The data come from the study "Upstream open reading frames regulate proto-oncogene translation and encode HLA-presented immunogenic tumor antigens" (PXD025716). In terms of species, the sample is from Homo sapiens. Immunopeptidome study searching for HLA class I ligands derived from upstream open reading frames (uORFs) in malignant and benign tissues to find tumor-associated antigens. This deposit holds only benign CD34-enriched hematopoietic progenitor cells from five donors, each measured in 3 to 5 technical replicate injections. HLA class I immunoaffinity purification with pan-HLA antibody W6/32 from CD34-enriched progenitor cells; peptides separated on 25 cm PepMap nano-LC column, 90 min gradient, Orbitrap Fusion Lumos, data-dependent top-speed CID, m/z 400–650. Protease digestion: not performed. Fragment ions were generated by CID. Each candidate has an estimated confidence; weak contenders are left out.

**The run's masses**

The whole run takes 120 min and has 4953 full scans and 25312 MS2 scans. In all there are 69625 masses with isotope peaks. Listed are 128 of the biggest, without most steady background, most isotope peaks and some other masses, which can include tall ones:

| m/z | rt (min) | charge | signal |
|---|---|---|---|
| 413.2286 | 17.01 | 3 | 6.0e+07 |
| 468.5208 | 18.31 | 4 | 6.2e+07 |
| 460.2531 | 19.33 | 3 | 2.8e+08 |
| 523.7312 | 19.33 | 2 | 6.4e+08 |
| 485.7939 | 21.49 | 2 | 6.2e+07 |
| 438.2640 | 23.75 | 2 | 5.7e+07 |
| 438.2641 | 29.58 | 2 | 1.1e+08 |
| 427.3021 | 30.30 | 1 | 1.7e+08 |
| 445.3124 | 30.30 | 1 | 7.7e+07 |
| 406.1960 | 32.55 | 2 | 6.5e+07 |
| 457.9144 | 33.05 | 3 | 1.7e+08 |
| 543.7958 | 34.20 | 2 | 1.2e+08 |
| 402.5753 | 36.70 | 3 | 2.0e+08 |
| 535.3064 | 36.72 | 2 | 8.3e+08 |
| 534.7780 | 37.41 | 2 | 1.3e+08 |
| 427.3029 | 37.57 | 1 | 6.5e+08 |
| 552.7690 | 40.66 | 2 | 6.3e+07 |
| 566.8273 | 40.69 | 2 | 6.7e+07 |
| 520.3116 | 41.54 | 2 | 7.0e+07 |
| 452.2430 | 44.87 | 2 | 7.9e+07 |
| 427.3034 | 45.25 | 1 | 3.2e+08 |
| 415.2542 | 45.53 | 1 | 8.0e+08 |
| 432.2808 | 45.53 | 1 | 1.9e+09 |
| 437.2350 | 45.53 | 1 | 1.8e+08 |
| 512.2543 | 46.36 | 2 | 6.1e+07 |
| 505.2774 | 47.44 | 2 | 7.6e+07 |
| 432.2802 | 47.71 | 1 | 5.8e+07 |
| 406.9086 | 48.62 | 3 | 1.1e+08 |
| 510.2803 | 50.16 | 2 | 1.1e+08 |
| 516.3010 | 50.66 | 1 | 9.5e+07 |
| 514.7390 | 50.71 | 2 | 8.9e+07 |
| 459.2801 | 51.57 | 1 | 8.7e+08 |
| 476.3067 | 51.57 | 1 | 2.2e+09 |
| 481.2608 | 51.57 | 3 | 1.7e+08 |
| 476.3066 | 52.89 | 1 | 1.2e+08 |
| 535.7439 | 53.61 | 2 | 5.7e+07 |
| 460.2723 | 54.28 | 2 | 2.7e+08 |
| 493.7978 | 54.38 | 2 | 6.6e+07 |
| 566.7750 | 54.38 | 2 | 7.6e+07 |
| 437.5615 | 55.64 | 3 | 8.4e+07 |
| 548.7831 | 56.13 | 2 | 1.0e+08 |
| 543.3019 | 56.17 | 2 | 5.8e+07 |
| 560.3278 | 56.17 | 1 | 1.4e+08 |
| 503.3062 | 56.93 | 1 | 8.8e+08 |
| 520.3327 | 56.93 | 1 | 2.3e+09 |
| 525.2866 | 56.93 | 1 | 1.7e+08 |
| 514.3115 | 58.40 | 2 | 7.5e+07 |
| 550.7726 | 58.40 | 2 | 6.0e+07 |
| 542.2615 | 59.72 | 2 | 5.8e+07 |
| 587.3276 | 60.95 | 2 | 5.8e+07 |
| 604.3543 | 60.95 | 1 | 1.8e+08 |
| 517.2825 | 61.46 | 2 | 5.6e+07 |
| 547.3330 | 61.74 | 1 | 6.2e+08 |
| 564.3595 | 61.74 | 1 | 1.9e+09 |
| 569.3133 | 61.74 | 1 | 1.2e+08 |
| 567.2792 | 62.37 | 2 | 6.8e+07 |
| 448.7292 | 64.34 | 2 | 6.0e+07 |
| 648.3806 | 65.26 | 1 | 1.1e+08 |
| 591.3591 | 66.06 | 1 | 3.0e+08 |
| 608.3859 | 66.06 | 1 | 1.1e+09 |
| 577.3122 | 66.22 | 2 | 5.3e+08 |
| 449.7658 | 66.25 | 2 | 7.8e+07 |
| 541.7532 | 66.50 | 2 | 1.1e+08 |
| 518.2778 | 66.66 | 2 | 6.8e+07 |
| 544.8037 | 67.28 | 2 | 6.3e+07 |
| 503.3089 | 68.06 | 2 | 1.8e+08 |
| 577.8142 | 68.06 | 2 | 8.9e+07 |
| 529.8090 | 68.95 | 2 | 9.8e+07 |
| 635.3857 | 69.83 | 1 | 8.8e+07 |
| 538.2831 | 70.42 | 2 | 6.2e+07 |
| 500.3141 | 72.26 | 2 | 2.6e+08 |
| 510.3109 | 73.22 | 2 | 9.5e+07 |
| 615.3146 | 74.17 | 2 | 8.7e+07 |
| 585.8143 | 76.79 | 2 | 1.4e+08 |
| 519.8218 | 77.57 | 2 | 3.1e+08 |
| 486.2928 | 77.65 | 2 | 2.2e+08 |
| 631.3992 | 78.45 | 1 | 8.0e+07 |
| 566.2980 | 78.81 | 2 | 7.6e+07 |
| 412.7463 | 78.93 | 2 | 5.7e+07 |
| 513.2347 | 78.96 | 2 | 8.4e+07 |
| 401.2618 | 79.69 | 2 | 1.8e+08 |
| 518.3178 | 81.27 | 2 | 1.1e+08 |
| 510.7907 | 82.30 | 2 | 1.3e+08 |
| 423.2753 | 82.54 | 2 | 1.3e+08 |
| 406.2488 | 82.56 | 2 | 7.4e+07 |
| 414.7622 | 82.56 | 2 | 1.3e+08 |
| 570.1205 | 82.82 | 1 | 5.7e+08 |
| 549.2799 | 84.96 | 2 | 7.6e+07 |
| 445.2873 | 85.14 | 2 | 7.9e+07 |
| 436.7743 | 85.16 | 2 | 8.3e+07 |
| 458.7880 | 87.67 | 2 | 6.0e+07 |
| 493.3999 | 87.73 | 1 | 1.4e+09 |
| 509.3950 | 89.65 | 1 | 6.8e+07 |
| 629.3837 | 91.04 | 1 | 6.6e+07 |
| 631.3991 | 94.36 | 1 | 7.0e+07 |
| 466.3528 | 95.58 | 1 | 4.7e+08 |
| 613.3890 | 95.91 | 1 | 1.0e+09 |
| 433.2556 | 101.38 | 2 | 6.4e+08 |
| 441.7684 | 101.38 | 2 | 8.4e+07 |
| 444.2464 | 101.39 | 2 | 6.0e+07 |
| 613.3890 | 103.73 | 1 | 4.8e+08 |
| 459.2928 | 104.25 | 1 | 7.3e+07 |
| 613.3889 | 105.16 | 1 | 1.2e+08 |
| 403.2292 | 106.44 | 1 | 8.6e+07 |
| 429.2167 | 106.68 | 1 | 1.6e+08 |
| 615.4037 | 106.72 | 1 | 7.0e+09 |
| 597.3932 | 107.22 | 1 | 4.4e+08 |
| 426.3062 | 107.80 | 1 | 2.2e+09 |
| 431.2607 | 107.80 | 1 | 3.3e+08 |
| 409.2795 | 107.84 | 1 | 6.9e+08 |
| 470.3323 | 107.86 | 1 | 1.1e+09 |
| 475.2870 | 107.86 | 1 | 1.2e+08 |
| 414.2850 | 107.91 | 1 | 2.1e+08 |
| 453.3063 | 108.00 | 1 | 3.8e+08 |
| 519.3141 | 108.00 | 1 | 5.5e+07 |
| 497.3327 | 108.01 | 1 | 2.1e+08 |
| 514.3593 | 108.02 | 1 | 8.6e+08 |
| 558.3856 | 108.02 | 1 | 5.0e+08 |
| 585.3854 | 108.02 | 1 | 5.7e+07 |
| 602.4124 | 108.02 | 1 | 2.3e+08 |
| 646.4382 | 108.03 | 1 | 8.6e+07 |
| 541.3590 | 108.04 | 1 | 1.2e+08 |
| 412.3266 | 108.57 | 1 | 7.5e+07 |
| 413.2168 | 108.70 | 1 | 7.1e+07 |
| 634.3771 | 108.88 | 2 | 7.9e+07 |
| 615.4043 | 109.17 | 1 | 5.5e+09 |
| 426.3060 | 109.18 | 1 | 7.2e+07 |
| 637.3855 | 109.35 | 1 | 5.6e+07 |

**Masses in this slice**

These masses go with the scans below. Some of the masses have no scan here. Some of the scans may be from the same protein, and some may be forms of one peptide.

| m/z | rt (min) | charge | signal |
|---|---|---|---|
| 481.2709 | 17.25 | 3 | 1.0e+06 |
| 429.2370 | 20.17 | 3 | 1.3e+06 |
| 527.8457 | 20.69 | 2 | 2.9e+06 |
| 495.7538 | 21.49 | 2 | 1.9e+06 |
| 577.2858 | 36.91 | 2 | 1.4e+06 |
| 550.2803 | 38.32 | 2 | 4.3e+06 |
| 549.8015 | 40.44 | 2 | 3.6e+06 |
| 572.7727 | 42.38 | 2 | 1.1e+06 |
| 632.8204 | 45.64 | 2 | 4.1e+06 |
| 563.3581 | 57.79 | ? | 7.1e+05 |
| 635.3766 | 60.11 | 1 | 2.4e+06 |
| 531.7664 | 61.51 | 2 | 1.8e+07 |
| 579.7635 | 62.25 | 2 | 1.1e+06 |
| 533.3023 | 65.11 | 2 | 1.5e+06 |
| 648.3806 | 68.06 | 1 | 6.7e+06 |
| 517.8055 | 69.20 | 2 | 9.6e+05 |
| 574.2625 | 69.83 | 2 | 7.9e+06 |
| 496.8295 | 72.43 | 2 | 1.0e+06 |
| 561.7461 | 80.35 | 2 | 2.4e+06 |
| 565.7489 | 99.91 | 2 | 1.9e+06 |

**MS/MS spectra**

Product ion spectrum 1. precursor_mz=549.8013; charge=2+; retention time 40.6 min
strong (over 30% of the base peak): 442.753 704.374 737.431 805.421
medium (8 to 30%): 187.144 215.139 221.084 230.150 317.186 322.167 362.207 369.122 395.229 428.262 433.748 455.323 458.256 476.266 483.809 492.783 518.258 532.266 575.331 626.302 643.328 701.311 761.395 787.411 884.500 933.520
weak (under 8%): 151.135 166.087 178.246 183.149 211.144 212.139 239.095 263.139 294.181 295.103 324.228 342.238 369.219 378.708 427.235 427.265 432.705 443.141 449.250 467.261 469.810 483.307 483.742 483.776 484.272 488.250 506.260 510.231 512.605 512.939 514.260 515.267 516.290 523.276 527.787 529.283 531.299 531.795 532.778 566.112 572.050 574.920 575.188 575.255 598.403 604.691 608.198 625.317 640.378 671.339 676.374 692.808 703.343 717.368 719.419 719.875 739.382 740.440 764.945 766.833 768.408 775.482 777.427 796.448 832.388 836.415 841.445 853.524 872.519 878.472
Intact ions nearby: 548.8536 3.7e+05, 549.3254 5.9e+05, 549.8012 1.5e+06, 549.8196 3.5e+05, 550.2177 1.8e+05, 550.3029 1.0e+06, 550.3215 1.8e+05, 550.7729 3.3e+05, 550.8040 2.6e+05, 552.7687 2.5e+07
Fragment matches: 166.087 y1, 294.181 y2, 395.229 y3, 428.262 b4, 458.256 b8-H2O++, 467.261 b8++, 506.260 y4-H2O, 575.331 b5, 671.339 y5, 676.374 a6, 704.374 b6, 777.427 a7, 787.411 b7-H2O, 805.421 b7, 841.445 y7, 933.520 b8
Assignment: TRGIFETKF
Confidence: very strong, 99%
From: Hexokinase-1 (HK1, P19367) (or a close relative)

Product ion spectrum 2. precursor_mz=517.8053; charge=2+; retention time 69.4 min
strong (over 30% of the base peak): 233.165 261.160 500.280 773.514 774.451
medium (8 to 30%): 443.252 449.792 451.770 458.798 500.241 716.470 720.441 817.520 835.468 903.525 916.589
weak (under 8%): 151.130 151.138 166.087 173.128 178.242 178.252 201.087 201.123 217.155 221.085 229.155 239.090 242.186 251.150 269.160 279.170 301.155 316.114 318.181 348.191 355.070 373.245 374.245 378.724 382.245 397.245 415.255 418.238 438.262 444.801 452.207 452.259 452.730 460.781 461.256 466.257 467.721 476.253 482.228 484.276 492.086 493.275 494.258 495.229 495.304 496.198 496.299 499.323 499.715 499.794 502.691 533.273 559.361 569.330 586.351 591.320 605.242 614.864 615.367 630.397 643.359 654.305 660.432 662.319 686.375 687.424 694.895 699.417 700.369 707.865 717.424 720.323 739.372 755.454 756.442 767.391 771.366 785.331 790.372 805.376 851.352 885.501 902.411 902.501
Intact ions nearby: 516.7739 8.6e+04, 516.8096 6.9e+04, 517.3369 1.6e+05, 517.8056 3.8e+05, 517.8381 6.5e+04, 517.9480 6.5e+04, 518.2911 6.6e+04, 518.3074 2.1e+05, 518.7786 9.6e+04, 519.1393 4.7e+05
Fragment matches: 233.165 a2, 261.160 b2, 318.181 y2, 348.191 b3, 378.724 y7-H2O++, 443.252 b8-H2O++, 452.259 b8++, 476.253 b5, 559.361 y4, 630.397 y5, 687.424 y6, 699.417 b7-H2O, 717.424 b7, 756.442 y7-H2O, 774.451 y7, 885.501 b8-H2O
Assignment: FLSGAKIWL
Confidence: very strong, 99%
From: Myotubularin-related protein 10 (MTMR10, Q9NXD2)

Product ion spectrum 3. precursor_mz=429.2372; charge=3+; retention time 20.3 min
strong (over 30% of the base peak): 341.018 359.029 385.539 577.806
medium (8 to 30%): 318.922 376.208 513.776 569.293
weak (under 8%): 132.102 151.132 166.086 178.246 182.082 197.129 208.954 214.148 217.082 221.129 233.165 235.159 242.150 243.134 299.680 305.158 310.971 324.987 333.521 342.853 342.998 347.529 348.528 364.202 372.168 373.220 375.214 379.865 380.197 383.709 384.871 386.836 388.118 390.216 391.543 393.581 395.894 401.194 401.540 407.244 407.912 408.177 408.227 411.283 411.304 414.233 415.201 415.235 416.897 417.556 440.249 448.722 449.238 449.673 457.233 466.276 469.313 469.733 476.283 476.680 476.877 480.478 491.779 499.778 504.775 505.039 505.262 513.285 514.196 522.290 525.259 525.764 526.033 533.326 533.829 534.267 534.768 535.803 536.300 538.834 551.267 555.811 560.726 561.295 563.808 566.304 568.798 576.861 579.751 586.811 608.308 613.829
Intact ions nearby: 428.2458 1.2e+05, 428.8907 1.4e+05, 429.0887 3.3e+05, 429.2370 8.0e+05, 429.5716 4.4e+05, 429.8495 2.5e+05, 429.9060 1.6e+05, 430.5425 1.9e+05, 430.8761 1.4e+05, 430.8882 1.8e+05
Fragment matches: 132.102 y1, 235.159 b3++, 242.150 y2-H2O, 243.134 y2-NH3, 299.680 b4++, 364.202 b5++, 448.722 b7-NH3++, 457.233 b7++, 469.313 b3, 504.775 b8-H2O++, 505.262 b8-NH3++, 513.776 b8++, 568.798 b9-H2O++, 569.293 b9-NH3++, 577.806 b9++
Assignment: RRREEEGLQL
Confidence: weak, 55%
Other possibilities: RRREEEGIQL - very weak, 30%
From: Importin subunit alpha-5 (KPNA1, P52294) (or a close relative)

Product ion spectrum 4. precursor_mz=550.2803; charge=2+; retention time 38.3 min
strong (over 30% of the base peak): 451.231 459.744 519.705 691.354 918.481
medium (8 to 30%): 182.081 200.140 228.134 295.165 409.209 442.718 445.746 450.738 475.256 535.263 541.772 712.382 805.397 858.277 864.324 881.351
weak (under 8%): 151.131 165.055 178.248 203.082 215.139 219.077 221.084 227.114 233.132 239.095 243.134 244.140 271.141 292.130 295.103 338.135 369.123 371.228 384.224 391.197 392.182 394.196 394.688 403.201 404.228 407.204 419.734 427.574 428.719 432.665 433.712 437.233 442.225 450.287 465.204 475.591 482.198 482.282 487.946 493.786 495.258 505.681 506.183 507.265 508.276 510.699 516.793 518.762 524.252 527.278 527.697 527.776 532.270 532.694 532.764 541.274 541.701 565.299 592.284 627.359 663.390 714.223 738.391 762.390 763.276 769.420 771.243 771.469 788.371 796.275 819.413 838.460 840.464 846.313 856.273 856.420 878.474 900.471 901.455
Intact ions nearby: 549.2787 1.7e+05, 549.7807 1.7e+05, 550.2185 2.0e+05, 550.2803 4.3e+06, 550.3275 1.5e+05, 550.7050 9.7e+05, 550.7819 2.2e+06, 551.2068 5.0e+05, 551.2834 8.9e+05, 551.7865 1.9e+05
Fragment matches: 182.081 y1, 200.140 int(NL-CO), 227.114 b2-NH3, 228.134 int(NL), 244.140 b2, 271.141 int(GVN), 292.130 int(YQ), 295.165 y2, 384.224 int(GVNL), 391.197 y3-H2O, 392.182 y3-NH3, 394.196 b7-H2O++, 394.688 b7-NH3++, 403.201 b7++, 407.204 b3, 409.209 y3, 450.738 b8-H2O++, 451.231 b8-NH3++, 459.744 b8++, 507.265 a4, 508.276 y4, 535.263 b4, 541.274 prec-H2O++, 541.772 prec-NH3++, 565.299 y5, 592.284 b5, 691.354 b6, 788.371 b7-NH3, 805.397 b7, 856.420 y7, 900.471 b8-H2O, 901.455 b8-NH3, 918.481 b8
Assignment: SRYQGVNLY
Confidence: very strong, 99%
From: Polyadenylate-binding protein 4 (PABPC4, Q13310)

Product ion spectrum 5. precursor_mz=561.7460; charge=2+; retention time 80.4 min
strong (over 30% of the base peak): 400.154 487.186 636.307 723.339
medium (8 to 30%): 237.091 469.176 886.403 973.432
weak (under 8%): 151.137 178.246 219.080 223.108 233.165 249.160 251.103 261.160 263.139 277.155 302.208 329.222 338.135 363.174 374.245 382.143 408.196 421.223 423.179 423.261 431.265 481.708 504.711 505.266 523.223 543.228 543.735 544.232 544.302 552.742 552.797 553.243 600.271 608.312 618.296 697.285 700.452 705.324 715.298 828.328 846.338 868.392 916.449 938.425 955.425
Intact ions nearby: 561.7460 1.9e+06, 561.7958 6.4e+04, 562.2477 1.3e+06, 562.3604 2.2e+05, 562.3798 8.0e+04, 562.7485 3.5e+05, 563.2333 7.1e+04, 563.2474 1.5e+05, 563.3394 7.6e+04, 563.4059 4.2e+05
Fragment matches: 219.080 y2-H2O, 223.108 int(SY-CO), 237.091 y2, 249.160 a2, 251.103 int(SY), 277.155 b2, 338.135 int(SYS), 382.143 y3-H2O, 400.154 y3, 408.196 b3, 469.176 y4-H2O, 487.186 y4, 523.223 b4, 552.742 prec-H2O++, 553.243 prec-H2O++ M+1, 600.271 y5, 608.312 a5, 618.296 b5-H2O, 636.307 b5, 697.285 y6-H2O, 705.324 b6-H2O, 715.298 y6, 723.339 b6, 828.328 y7-H2O, 846.338 y7, 868.392 b7-H2O, 886.403 b7, 955.425 b8-H2O, 973.432 b8
Assignment: YLMDLSYSM
Confidence: very strong, 99%
From: Integrin beta-2 (ITGB2, P05107) (or a close relative)

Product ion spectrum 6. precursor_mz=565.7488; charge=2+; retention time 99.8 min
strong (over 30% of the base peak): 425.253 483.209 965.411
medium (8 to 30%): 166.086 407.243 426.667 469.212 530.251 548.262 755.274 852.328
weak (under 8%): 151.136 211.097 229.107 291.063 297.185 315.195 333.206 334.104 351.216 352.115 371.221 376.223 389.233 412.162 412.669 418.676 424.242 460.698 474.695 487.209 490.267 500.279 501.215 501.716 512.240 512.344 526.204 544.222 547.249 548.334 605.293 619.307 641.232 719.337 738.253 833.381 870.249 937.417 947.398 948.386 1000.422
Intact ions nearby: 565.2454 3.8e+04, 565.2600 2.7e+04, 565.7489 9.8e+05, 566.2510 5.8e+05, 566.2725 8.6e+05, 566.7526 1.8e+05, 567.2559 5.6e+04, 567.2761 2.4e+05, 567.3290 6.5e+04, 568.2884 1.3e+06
Fragment matches: 166.086 y1, 376.223 y3, 412.162 b3, 490.267 y4, 526.204 b4, 605.293 y5, 641.232 b5, 719.337 y6, 738.253 b6-NH3, 755.274 b6, 833.381 y7, 852.328 b7, 937.417 a8, 947.398 b8-H2O, 948.386 b8-NH3, 965.411 b8
Assignment: [Gln->pyro-Glu]-QWNNDNPLF
Confidence: very strong, 99%
From: Integrin beta-2 (ITGB2, P05107)

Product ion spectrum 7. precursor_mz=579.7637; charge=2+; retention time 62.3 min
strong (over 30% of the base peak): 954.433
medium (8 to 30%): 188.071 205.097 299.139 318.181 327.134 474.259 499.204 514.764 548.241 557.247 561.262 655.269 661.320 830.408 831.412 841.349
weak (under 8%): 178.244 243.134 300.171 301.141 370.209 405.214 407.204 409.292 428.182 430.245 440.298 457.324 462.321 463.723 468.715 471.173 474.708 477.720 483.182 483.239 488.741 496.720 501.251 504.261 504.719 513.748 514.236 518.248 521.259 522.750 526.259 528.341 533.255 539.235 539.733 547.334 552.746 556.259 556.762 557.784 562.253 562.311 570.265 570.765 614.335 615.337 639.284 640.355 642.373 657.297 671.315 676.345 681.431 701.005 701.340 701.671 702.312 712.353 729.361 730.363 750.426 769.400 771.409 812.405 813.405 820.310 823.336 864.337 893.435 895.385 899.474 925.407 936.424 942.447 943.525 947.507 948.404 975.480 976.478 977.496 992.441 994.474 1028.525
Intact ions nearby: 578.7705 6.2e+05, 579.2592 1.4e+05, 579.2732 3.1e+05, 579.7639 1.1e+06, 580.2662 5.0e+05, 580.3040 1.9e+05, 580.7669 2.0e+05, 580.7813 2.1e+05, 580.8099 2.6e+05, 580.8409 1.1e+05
Fragment matches: 205.097 y1, 300.171 y2-H2O, 318.181 y2, 407.204 y6++, 468.715 b8-H2O++, 477.720 b8++, 483.182 b4, 504.261 y3, 570.765 prec-H2O++, 655.269 b6, 676.345 y5, 813.405 y6, 823.336 b7-H2O, 841.349 b7, 936.424 b8-H2O, 942.447 y7, 954.433 b8
Assignment: SEEHTAWLW
Confidence: very strong, 99%
From: Natural killer cells antigen CD94 (KLRD1, Q13241)

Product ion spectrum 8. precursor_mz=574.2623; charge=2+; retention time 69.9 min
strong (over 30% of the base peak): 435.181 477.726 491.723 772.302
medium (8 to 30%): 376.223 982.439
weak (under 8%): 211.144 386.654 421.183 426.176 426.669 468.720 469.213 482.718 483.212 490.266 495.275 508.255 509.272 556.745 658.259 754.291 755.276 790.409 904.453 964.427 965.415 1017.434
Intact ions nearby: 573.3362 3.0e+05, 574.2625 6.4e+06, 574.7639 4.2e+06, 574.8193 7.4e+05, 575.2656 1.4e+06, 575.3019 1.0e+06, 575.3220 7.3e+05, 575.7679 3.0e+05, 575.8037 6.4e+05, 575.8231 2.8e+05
Compared with scan 6, this peptide measures about 17.03 Da heavier. Shared peaks include that scan's y3 and y4. Moved by the same mass: that scan's b5 to 658.259, b6 to 772.302, b8 to 982.439.
Fragment matches: 376.223 y3, 490.266 y4, 658.259 b5, 754.291 b6-H2O, 755.276 b6-NH3, 772.302 b6, 964.427 b8-H2O, 965.415 b8-NH3, 982.439 b8
Assignment: QWNNDNPLF
Confidence: strong, 90%
From: Integrin beta-2 (ITGB2, P05107)

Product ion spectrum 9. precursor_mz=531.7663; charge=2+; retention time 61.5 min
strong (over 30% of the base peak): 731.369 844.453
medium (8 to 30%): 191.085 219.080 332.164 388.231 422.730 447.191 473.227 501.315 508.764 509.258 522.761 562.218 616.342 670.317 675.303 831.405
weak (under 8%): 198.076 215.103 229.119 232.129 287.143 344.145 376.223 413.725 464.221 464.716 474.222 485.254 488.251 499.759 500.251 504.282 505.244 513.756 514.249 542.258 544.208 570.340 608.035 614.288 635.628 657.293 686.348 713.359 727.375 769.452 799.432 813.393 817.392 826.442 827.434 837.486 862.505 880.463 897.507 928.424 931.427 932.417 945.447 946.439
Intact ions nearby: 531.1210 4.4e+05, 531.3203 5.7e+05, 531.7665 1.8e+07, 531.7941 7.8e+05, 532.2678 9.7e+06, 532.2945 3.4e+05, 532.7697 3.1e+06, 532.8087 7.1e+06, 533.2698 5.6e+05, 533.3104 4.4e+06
Fragment matches: 191.085 a2, 215.103 y2-NH3, 219.080 b2, 229.119 int(LD), 232.129 y2, 332.164 b3, 344.145 int(LDD), 388.231 y3, 413.725 y7-H2O++, 422.730 y7++, 447.191 b4, 464.221 b8-H2O++, 464.716 b8-NH3++, 473.227 b8++, 488.251 y8++, 500.251 int(DDLR), 501.315 y4, 522.761 prec-H2O++, 544.208 b5-H2O, 562.218 b5, 616.342 y5, 657.293 b6-H2O, 675.303 b6, 713.359 y6-H2O, 731.369 y6, 813.393 b7-H2O, 826.442 y7-H2O, 827.434 y7-NH3, 831.405 b7, 844.453 y7, 928.424 b8-NH3, 945.447 b8
Assignment: SMLDDLRNV
Confidence: very strong, 99%
From: Integrin beta-2 (ITGB2, P05107)

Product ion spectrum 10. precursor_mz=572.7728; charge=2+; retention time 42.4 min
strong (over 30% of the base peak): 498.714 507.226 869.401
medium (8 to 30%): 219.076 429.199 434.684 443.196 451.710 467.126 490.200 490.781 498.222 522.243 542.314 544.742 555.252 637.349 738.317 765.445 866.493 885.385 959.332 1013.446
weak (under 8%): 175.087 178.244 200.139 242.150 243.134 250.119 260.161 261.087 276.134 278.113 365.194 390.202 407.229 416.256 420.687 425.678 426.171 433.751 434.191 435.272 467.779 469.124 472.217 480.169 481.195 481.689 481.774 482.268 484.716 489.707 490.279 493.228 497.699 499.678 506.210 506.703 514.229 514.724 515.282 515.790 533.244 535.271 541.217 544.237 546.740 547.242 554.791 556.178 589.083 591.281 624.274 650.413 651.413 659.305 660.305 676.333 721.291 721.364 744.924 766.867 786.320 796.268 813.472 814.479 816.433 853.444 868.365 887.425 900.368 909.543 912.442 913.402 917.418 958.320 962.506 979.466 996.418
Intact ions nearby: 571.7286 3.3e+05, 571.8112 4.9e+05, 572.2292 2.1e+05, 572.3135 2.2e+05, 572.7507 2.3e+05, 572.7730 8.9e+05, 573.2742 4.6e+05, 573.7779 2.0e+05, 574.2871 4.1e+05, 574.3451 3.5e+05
Fragment matches: 200.139 a2, 242.150 y2-H2O, 243.134 y2-NH3, 260.161 y2, 365.194 b3, 390.202 y3-NH3, 407.229 y3, 434.191 b8-H2O++, 434.684 b8-NH3++, 443.196 b8++, 498.222 b9-H2O++, 498.714 b9-NH3++, 507.226 b9++, 624.274 b6, 721.291 b7-NH3, 738.317 b7, 868.365 b8-NH3, 885.385 b8, 917.418 y8, 996.418 b9-NH3, 1013.446 b9
Assignment: NLHSGDNFQL
Confidence: very strong, 99%
From: Oxysterol-binding protein-related protein 8 (OSBPL8, Q9BZF1)

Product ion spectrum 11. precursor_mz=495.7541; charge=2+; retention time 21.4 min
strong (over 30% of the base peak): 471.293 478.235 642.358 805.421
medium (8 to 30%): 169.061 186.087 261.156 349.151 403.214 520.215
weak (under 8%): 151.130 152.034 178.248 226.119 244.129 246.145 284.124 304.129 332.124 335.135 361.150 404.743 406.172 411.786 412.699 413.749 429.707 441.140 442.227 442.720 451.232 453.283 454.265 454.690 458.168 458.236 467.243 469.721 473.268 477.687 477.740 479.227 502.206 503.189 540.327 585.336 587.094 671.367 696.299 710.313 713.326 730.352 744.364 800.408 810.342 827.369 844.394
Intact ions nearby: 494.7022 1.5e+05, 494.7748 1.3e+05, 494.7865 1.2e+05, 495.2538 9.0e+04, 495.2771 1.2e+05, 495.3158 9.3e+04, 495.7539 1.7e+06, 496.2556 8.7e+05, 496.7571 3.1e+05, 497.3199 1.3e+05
Fragment matches: 169.061 b2-NH3, 186.087 b2, 244.129 y2-NH3, 261.156 y2, 332.124 b3-NH3, 335.135 int(YGN), 349.151 b3, 403.214 y7++, 406.172 b4, 453.283 y4-H2O, 454.265 y4-NH3, 467.243 y8++, 471.293 y4, 502.206 b5-H2O, 503.189 b5-NH3, 520.215 b5, 585.336 y5, 642.358 y6, 713.326 b7-NH3, 730.352 b7, 805.421 y7, 827.369 b8-NH3, 844.394 b8
Assignment: GQYGNPLNK
Confidence: very strong, 99%
From: Disintegrin and metalloproteinase domain-containing protein 10 (ADAM10, O14672)

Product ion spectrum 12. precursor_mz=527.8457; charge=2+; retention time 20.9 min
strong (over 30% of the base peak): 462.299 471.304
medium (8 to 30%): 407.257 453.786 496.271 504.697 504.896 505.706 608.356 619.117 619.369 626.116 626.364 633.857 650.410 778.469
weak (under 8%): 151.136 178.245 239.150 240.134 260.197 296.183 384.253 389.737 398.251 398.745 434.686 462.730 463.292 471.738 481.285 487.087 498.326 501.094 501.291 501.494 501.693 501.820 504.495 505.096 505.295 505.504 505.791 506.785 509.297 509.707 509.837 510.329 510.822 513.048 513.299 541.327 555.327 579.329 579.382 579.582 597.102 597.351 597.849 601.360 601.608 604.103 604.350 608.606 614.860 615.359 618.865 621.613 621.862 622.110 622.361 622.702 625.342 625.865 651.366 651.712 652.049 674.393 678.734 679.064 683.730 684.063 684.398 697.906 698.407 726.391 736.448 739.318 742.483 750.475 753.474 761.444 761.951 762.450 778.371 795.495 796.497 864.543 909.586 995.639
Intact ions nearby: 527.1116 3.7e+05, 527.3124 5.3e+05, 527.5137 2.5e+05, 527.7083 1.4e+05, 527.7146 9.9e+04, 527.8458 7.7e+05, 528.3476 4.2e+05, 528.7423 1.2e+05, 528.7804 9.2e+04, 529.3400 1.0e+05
Fragment matches: 260.197 y2, 296.183 b2-NH3, 389.737 b7-NH3++, 398.251 b7++, 453.786 b8-NH3++, 462.299 b8++, 650.410 b6-NH3, 742.483 y7, 778.469 b7-NH3, 795.495 b7
Assignment: RRLGLAQKL
Confidence: strong, 85%
Other possibilities: something else - very weak, 15%
From: N-alpha-acetyltransferase 10 (NAA10, P41227) (or a close relative)

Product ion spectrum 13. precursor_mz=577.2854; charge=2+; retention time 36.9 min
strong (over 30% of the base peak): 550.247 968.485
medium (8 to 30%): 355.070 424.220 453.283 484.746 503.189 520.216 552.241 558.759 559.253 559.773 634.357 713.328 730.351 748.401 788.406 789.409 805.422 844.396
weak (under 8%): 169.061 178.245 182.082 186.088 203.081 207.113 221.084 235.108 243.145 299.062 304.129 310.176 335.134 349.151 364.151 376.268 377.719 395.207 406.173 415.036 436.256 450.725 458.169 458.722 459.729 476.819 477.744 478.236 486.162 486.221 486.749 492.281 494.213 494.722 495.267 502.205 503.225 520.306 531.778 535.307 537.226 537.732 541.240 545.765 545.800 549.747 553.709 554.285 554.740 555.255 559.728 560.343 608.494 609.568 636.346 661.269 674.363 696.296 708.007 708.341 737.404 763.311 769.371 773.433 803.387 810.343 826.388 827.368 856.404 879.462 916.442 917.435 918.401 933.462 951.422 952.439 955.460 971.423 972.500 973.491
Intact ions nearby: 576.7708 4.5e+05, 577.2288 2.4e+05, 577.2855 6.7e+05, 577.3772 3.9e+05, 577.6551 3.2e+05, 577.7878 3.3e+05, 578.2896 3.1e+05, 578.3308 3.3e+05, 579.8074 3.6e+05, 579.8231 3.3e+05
Compared with scan 11, this peptide measures about 163.06 Da heavier. Recurring here: that scan's b2, b3, b4, b5, b7 and b8. Moved by the same mass: scan 11's y2 to 424.220 (y3 here), y4 to 634.357 (y5 here), y5 to 748.401 (y6 here), y6 to 805.422 (y7 here), y7 to 968.485 (y8 here).
Fragment matches: 169.061 b2-NH3, 182.082 y1, 186.088 b2, 310.176 y2, 335.134 int(YGN), 349.151 b3, 406.173 b4, 424.220 y3, 453.283 int(PLNK), 477.744 b9-H2O++, 478.236 b9-NH3++, 484.746 y8++, 486.749 b9++, 502.205 b5-H2O, 503.189 b5-NH3, 520.216 b5, 634.357 y5, 713.328 b7-NH3, 730.351 b7, 748.401 y6, 805.422 y7, 826.388 b8-H2O, 827.368 b8-NH3, 844.396 b8, 955.460 b9-NH3, 968.485 y8, 972.500 b9
Assignment: GQYGNPLNKY
Confidence: very strong, 99%
From: Disintegrin and metalloproteinase domain-containing protein 10 (ADAM10, O14672)

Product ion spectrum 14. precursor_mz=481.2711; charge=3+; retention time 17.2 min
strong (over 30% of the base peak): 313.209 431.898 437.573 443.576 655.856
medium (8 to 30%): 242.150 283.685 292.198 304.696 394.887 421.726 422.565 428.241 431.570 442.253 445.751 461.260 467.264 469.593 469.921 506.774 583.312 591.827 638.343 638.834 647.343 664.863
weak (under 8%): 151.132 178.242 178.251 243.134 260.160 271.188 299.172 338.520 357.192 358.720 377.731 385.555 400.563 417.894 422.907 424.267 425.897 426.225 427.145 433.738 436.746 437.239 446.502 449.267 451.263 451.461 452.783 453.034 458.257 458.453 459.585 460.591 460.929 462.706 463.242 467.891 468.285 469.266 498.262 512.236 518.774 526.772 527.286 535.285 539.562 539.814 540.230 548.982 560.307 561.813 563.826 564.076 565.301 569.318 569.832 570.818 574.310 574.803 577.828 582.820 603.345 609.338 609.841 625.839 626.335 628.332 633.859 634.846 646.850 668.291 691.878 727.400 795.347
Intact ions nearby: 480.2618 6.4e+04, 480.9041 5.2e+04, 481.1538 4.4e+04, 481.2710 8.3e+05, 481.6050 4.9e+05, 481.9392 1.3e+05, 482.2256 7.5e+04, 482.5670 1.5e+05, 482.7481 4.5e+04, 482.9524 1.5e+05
Fragment matches: 242.150 y2-H2O, 243.134 y2-NH3, 260.160 y2, 299.172 int(GLQ), 304.696 b4-NH3++, 313.209 b2, 377.731 b5++, 433.738 b6-NH3++, 442.253 b6++, 498.262 b7-NH3++, 506.774 b7++, 526.772 b8-NH3++, 535.285 b8++, 565.301 y9++, 582.820 b9-H2O++, 583.312 b9-NH3++, 591.827 b9++, 634.846 y10-NH3++, 646.850 b10-H2O++, 647.343 b10-NH3++, 655.856 b10++
Assignment: RRRREEEGLQL
Confidence: weak, 50%
Other possibilities: RRRREEEGIQL - weak, 50%
From: Importin subunit alpha-5 (KPNA1, P52294) (or a close relative)

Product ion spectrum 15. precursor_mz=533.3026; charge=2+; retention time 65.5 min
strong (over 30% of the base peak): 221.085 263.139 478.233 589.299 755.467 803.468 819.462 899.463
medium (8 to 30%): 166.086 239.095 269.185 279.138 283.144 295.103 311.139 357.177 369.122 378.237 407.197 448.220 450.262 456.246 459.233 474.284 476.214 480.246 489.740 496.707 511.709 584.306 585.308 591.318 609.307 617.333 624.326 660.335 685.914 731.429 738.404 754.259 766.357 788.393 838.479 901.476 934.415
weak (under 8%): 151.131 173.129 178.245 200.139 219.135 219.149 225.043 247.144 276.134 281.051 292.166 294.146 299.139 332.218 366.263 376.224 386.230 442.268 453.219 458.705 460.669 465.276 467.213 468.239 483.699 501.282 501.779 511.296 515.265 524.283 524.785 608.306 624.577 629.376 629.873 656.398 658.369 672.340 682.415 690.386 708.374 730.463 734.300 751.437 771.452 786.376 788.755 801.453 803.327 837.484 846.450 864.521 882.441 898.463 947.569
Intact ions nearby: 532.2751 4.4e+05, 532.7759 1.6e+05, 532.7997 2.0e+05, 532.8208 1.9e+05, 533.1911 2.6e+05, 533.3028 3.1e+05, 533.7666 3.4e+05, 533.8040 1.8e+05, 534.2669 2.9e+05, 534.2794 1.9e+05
Fragment matches: 166.086 y1, 219.149 a2, 247.144 b2, 263.139 y2, 376.224 y3, 524.785 prec-NH3++, 591.318 b5, 690.386 b6, 801.453 y7-H2O, 803.468 b7, 819.462 y7
Assignment: FVDKTVLPF
Confidence: strong, 85%
Other possibilities: something else - very weak, 15%
From: Integrin beta-2 (ITGB2, P05107) (or a close relative)
Probably co-isolated: NEIVQSNLF/2 at m/z 532.27, with 357.177 b3, 456.246 b4, 480.246 y4, 584.306 b5, 608.306 y5, 898.463 b8

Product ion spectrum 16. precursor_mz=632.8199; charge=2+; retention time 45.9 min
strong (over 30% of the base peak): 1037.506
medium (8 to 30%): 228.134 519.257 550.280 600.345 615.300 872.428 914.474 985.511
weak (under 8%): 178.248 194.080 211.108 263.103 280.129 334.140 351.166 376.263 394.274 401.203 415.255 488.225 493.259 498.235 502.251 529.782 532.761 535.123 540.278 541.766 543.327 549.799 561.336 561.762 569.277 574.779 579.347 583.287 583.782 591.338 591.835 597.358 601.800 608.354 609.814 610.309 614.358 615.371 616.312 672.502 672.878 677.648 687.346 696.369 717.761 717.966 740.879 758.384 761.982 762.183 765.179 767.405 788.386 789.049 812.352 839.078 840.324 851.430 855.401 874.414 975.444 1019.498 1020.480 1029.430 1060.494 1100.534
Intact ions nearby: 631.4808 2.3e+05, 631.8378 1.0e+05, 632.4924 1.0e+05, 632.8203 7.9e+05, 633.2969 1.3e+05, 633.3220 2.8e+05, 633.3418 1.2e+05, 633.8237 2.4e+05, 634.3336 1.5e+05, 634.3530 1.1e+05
Fragment matches: 211.108 b2-NH3, 228.134 b2, 263.103 y2-NH3, 280.129 y2, 334.140 y3-NH3, 351.166 y3, 493.259 b9++, 498.235 y4, 519.257 y9++, 540.278 int(PKQDA), 541.766 b10-NH3++, 550.280 b10++, 569.277 y5, 583.287 y10++, 687.346 int(PKQDAF), 696.369 b6, 767.405 b7, 812.352 y7, 914.474 b8, 985.511 b9, 1019.498 y9-H2O, 1020.480 y9-NH3, 1037.506 y9
Assignment: VQPKQDAFANF
Confidence: very strong, 99%
From: Clathrin interactor 1 (CLINT1, Q14677)

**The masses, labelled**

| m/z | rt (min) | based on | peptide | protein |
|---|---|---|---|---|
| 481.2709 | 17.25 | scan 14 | RRRREEEGLQL (I or L uncertain) | KPNA1 (or a close relative) |
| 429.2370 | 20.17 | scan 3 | RRREEEGLQL (I or L uncertain) | KPNA1 (or a close relative) |
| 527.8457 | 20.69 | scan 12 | RRLGLAQKL | NAA10 (or a close relative) |
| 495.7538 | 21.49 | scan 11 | GQYGNPLNK | ADAM10 |
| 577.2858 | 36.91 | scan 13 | GQYGNPLNKY | ADAM10 |
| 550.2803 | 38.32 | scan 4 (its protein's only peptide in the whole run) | SRYQGVNLY | PABPC4 (rests on one peptide) |
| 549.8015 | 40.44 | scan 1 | TRGIFETKF | HK1 (or a close relative) |
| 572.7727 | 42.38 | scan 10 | NLHSGDNFQL | OSBPL8 |
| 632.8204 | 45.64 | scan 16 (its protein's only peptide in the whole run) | VQPKQDAFANF | CLINT1 (rests on one peptide) |
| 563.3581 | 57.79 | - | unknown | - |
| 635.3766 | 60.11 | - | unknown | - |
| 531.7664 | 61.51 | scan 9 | SMLDDLRNV | ITGB2 |
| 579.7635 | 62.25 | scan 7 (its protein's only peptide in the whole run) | SEEHTAWLW | KLRD1 (rests on one peptide) |
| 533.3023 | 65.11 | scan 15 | FVDKTVLPF | ITGB2 (or a close relative) |
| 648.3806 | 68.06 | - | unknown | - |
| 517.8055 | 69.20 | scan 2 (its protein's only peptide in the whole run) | FLSGAKIWL | MTMR10 (rests on one peptide) |
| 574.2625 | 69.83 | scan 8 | QWNNDNPLF | ITGB2 |
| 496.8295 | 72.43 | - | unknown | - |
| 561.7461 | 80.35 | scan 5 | YLMDLSYSM | ITGB2 (or a close relative) |
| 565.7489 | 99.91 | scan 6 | [Gln->pyro-Glu]-QWNNDNPLF | ITGB2 |

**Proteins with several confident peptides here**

- Scans 3 and 14: 2 peptides of Importin subunit alpha-5 (KPNA1, P52294). These scans cover residues 25-35 of its 538 residues. Each could also come from a close relative.
- Scans 5, 6, 8, 9 and 15: 4 peptides of Integrin beta-2 (ITGB2, P05107). These scans cover residues 131-146, 171-179 and 746-754 of its 769 residues. 2 of the peptides could also come from a close relative.
- Scans 11 and 13: 2 peptides of Disintegrin and metalloproteinase domain-containing protein 10 (ADAM10, O14672). These scans cover residues 19-28 of its 748 residues.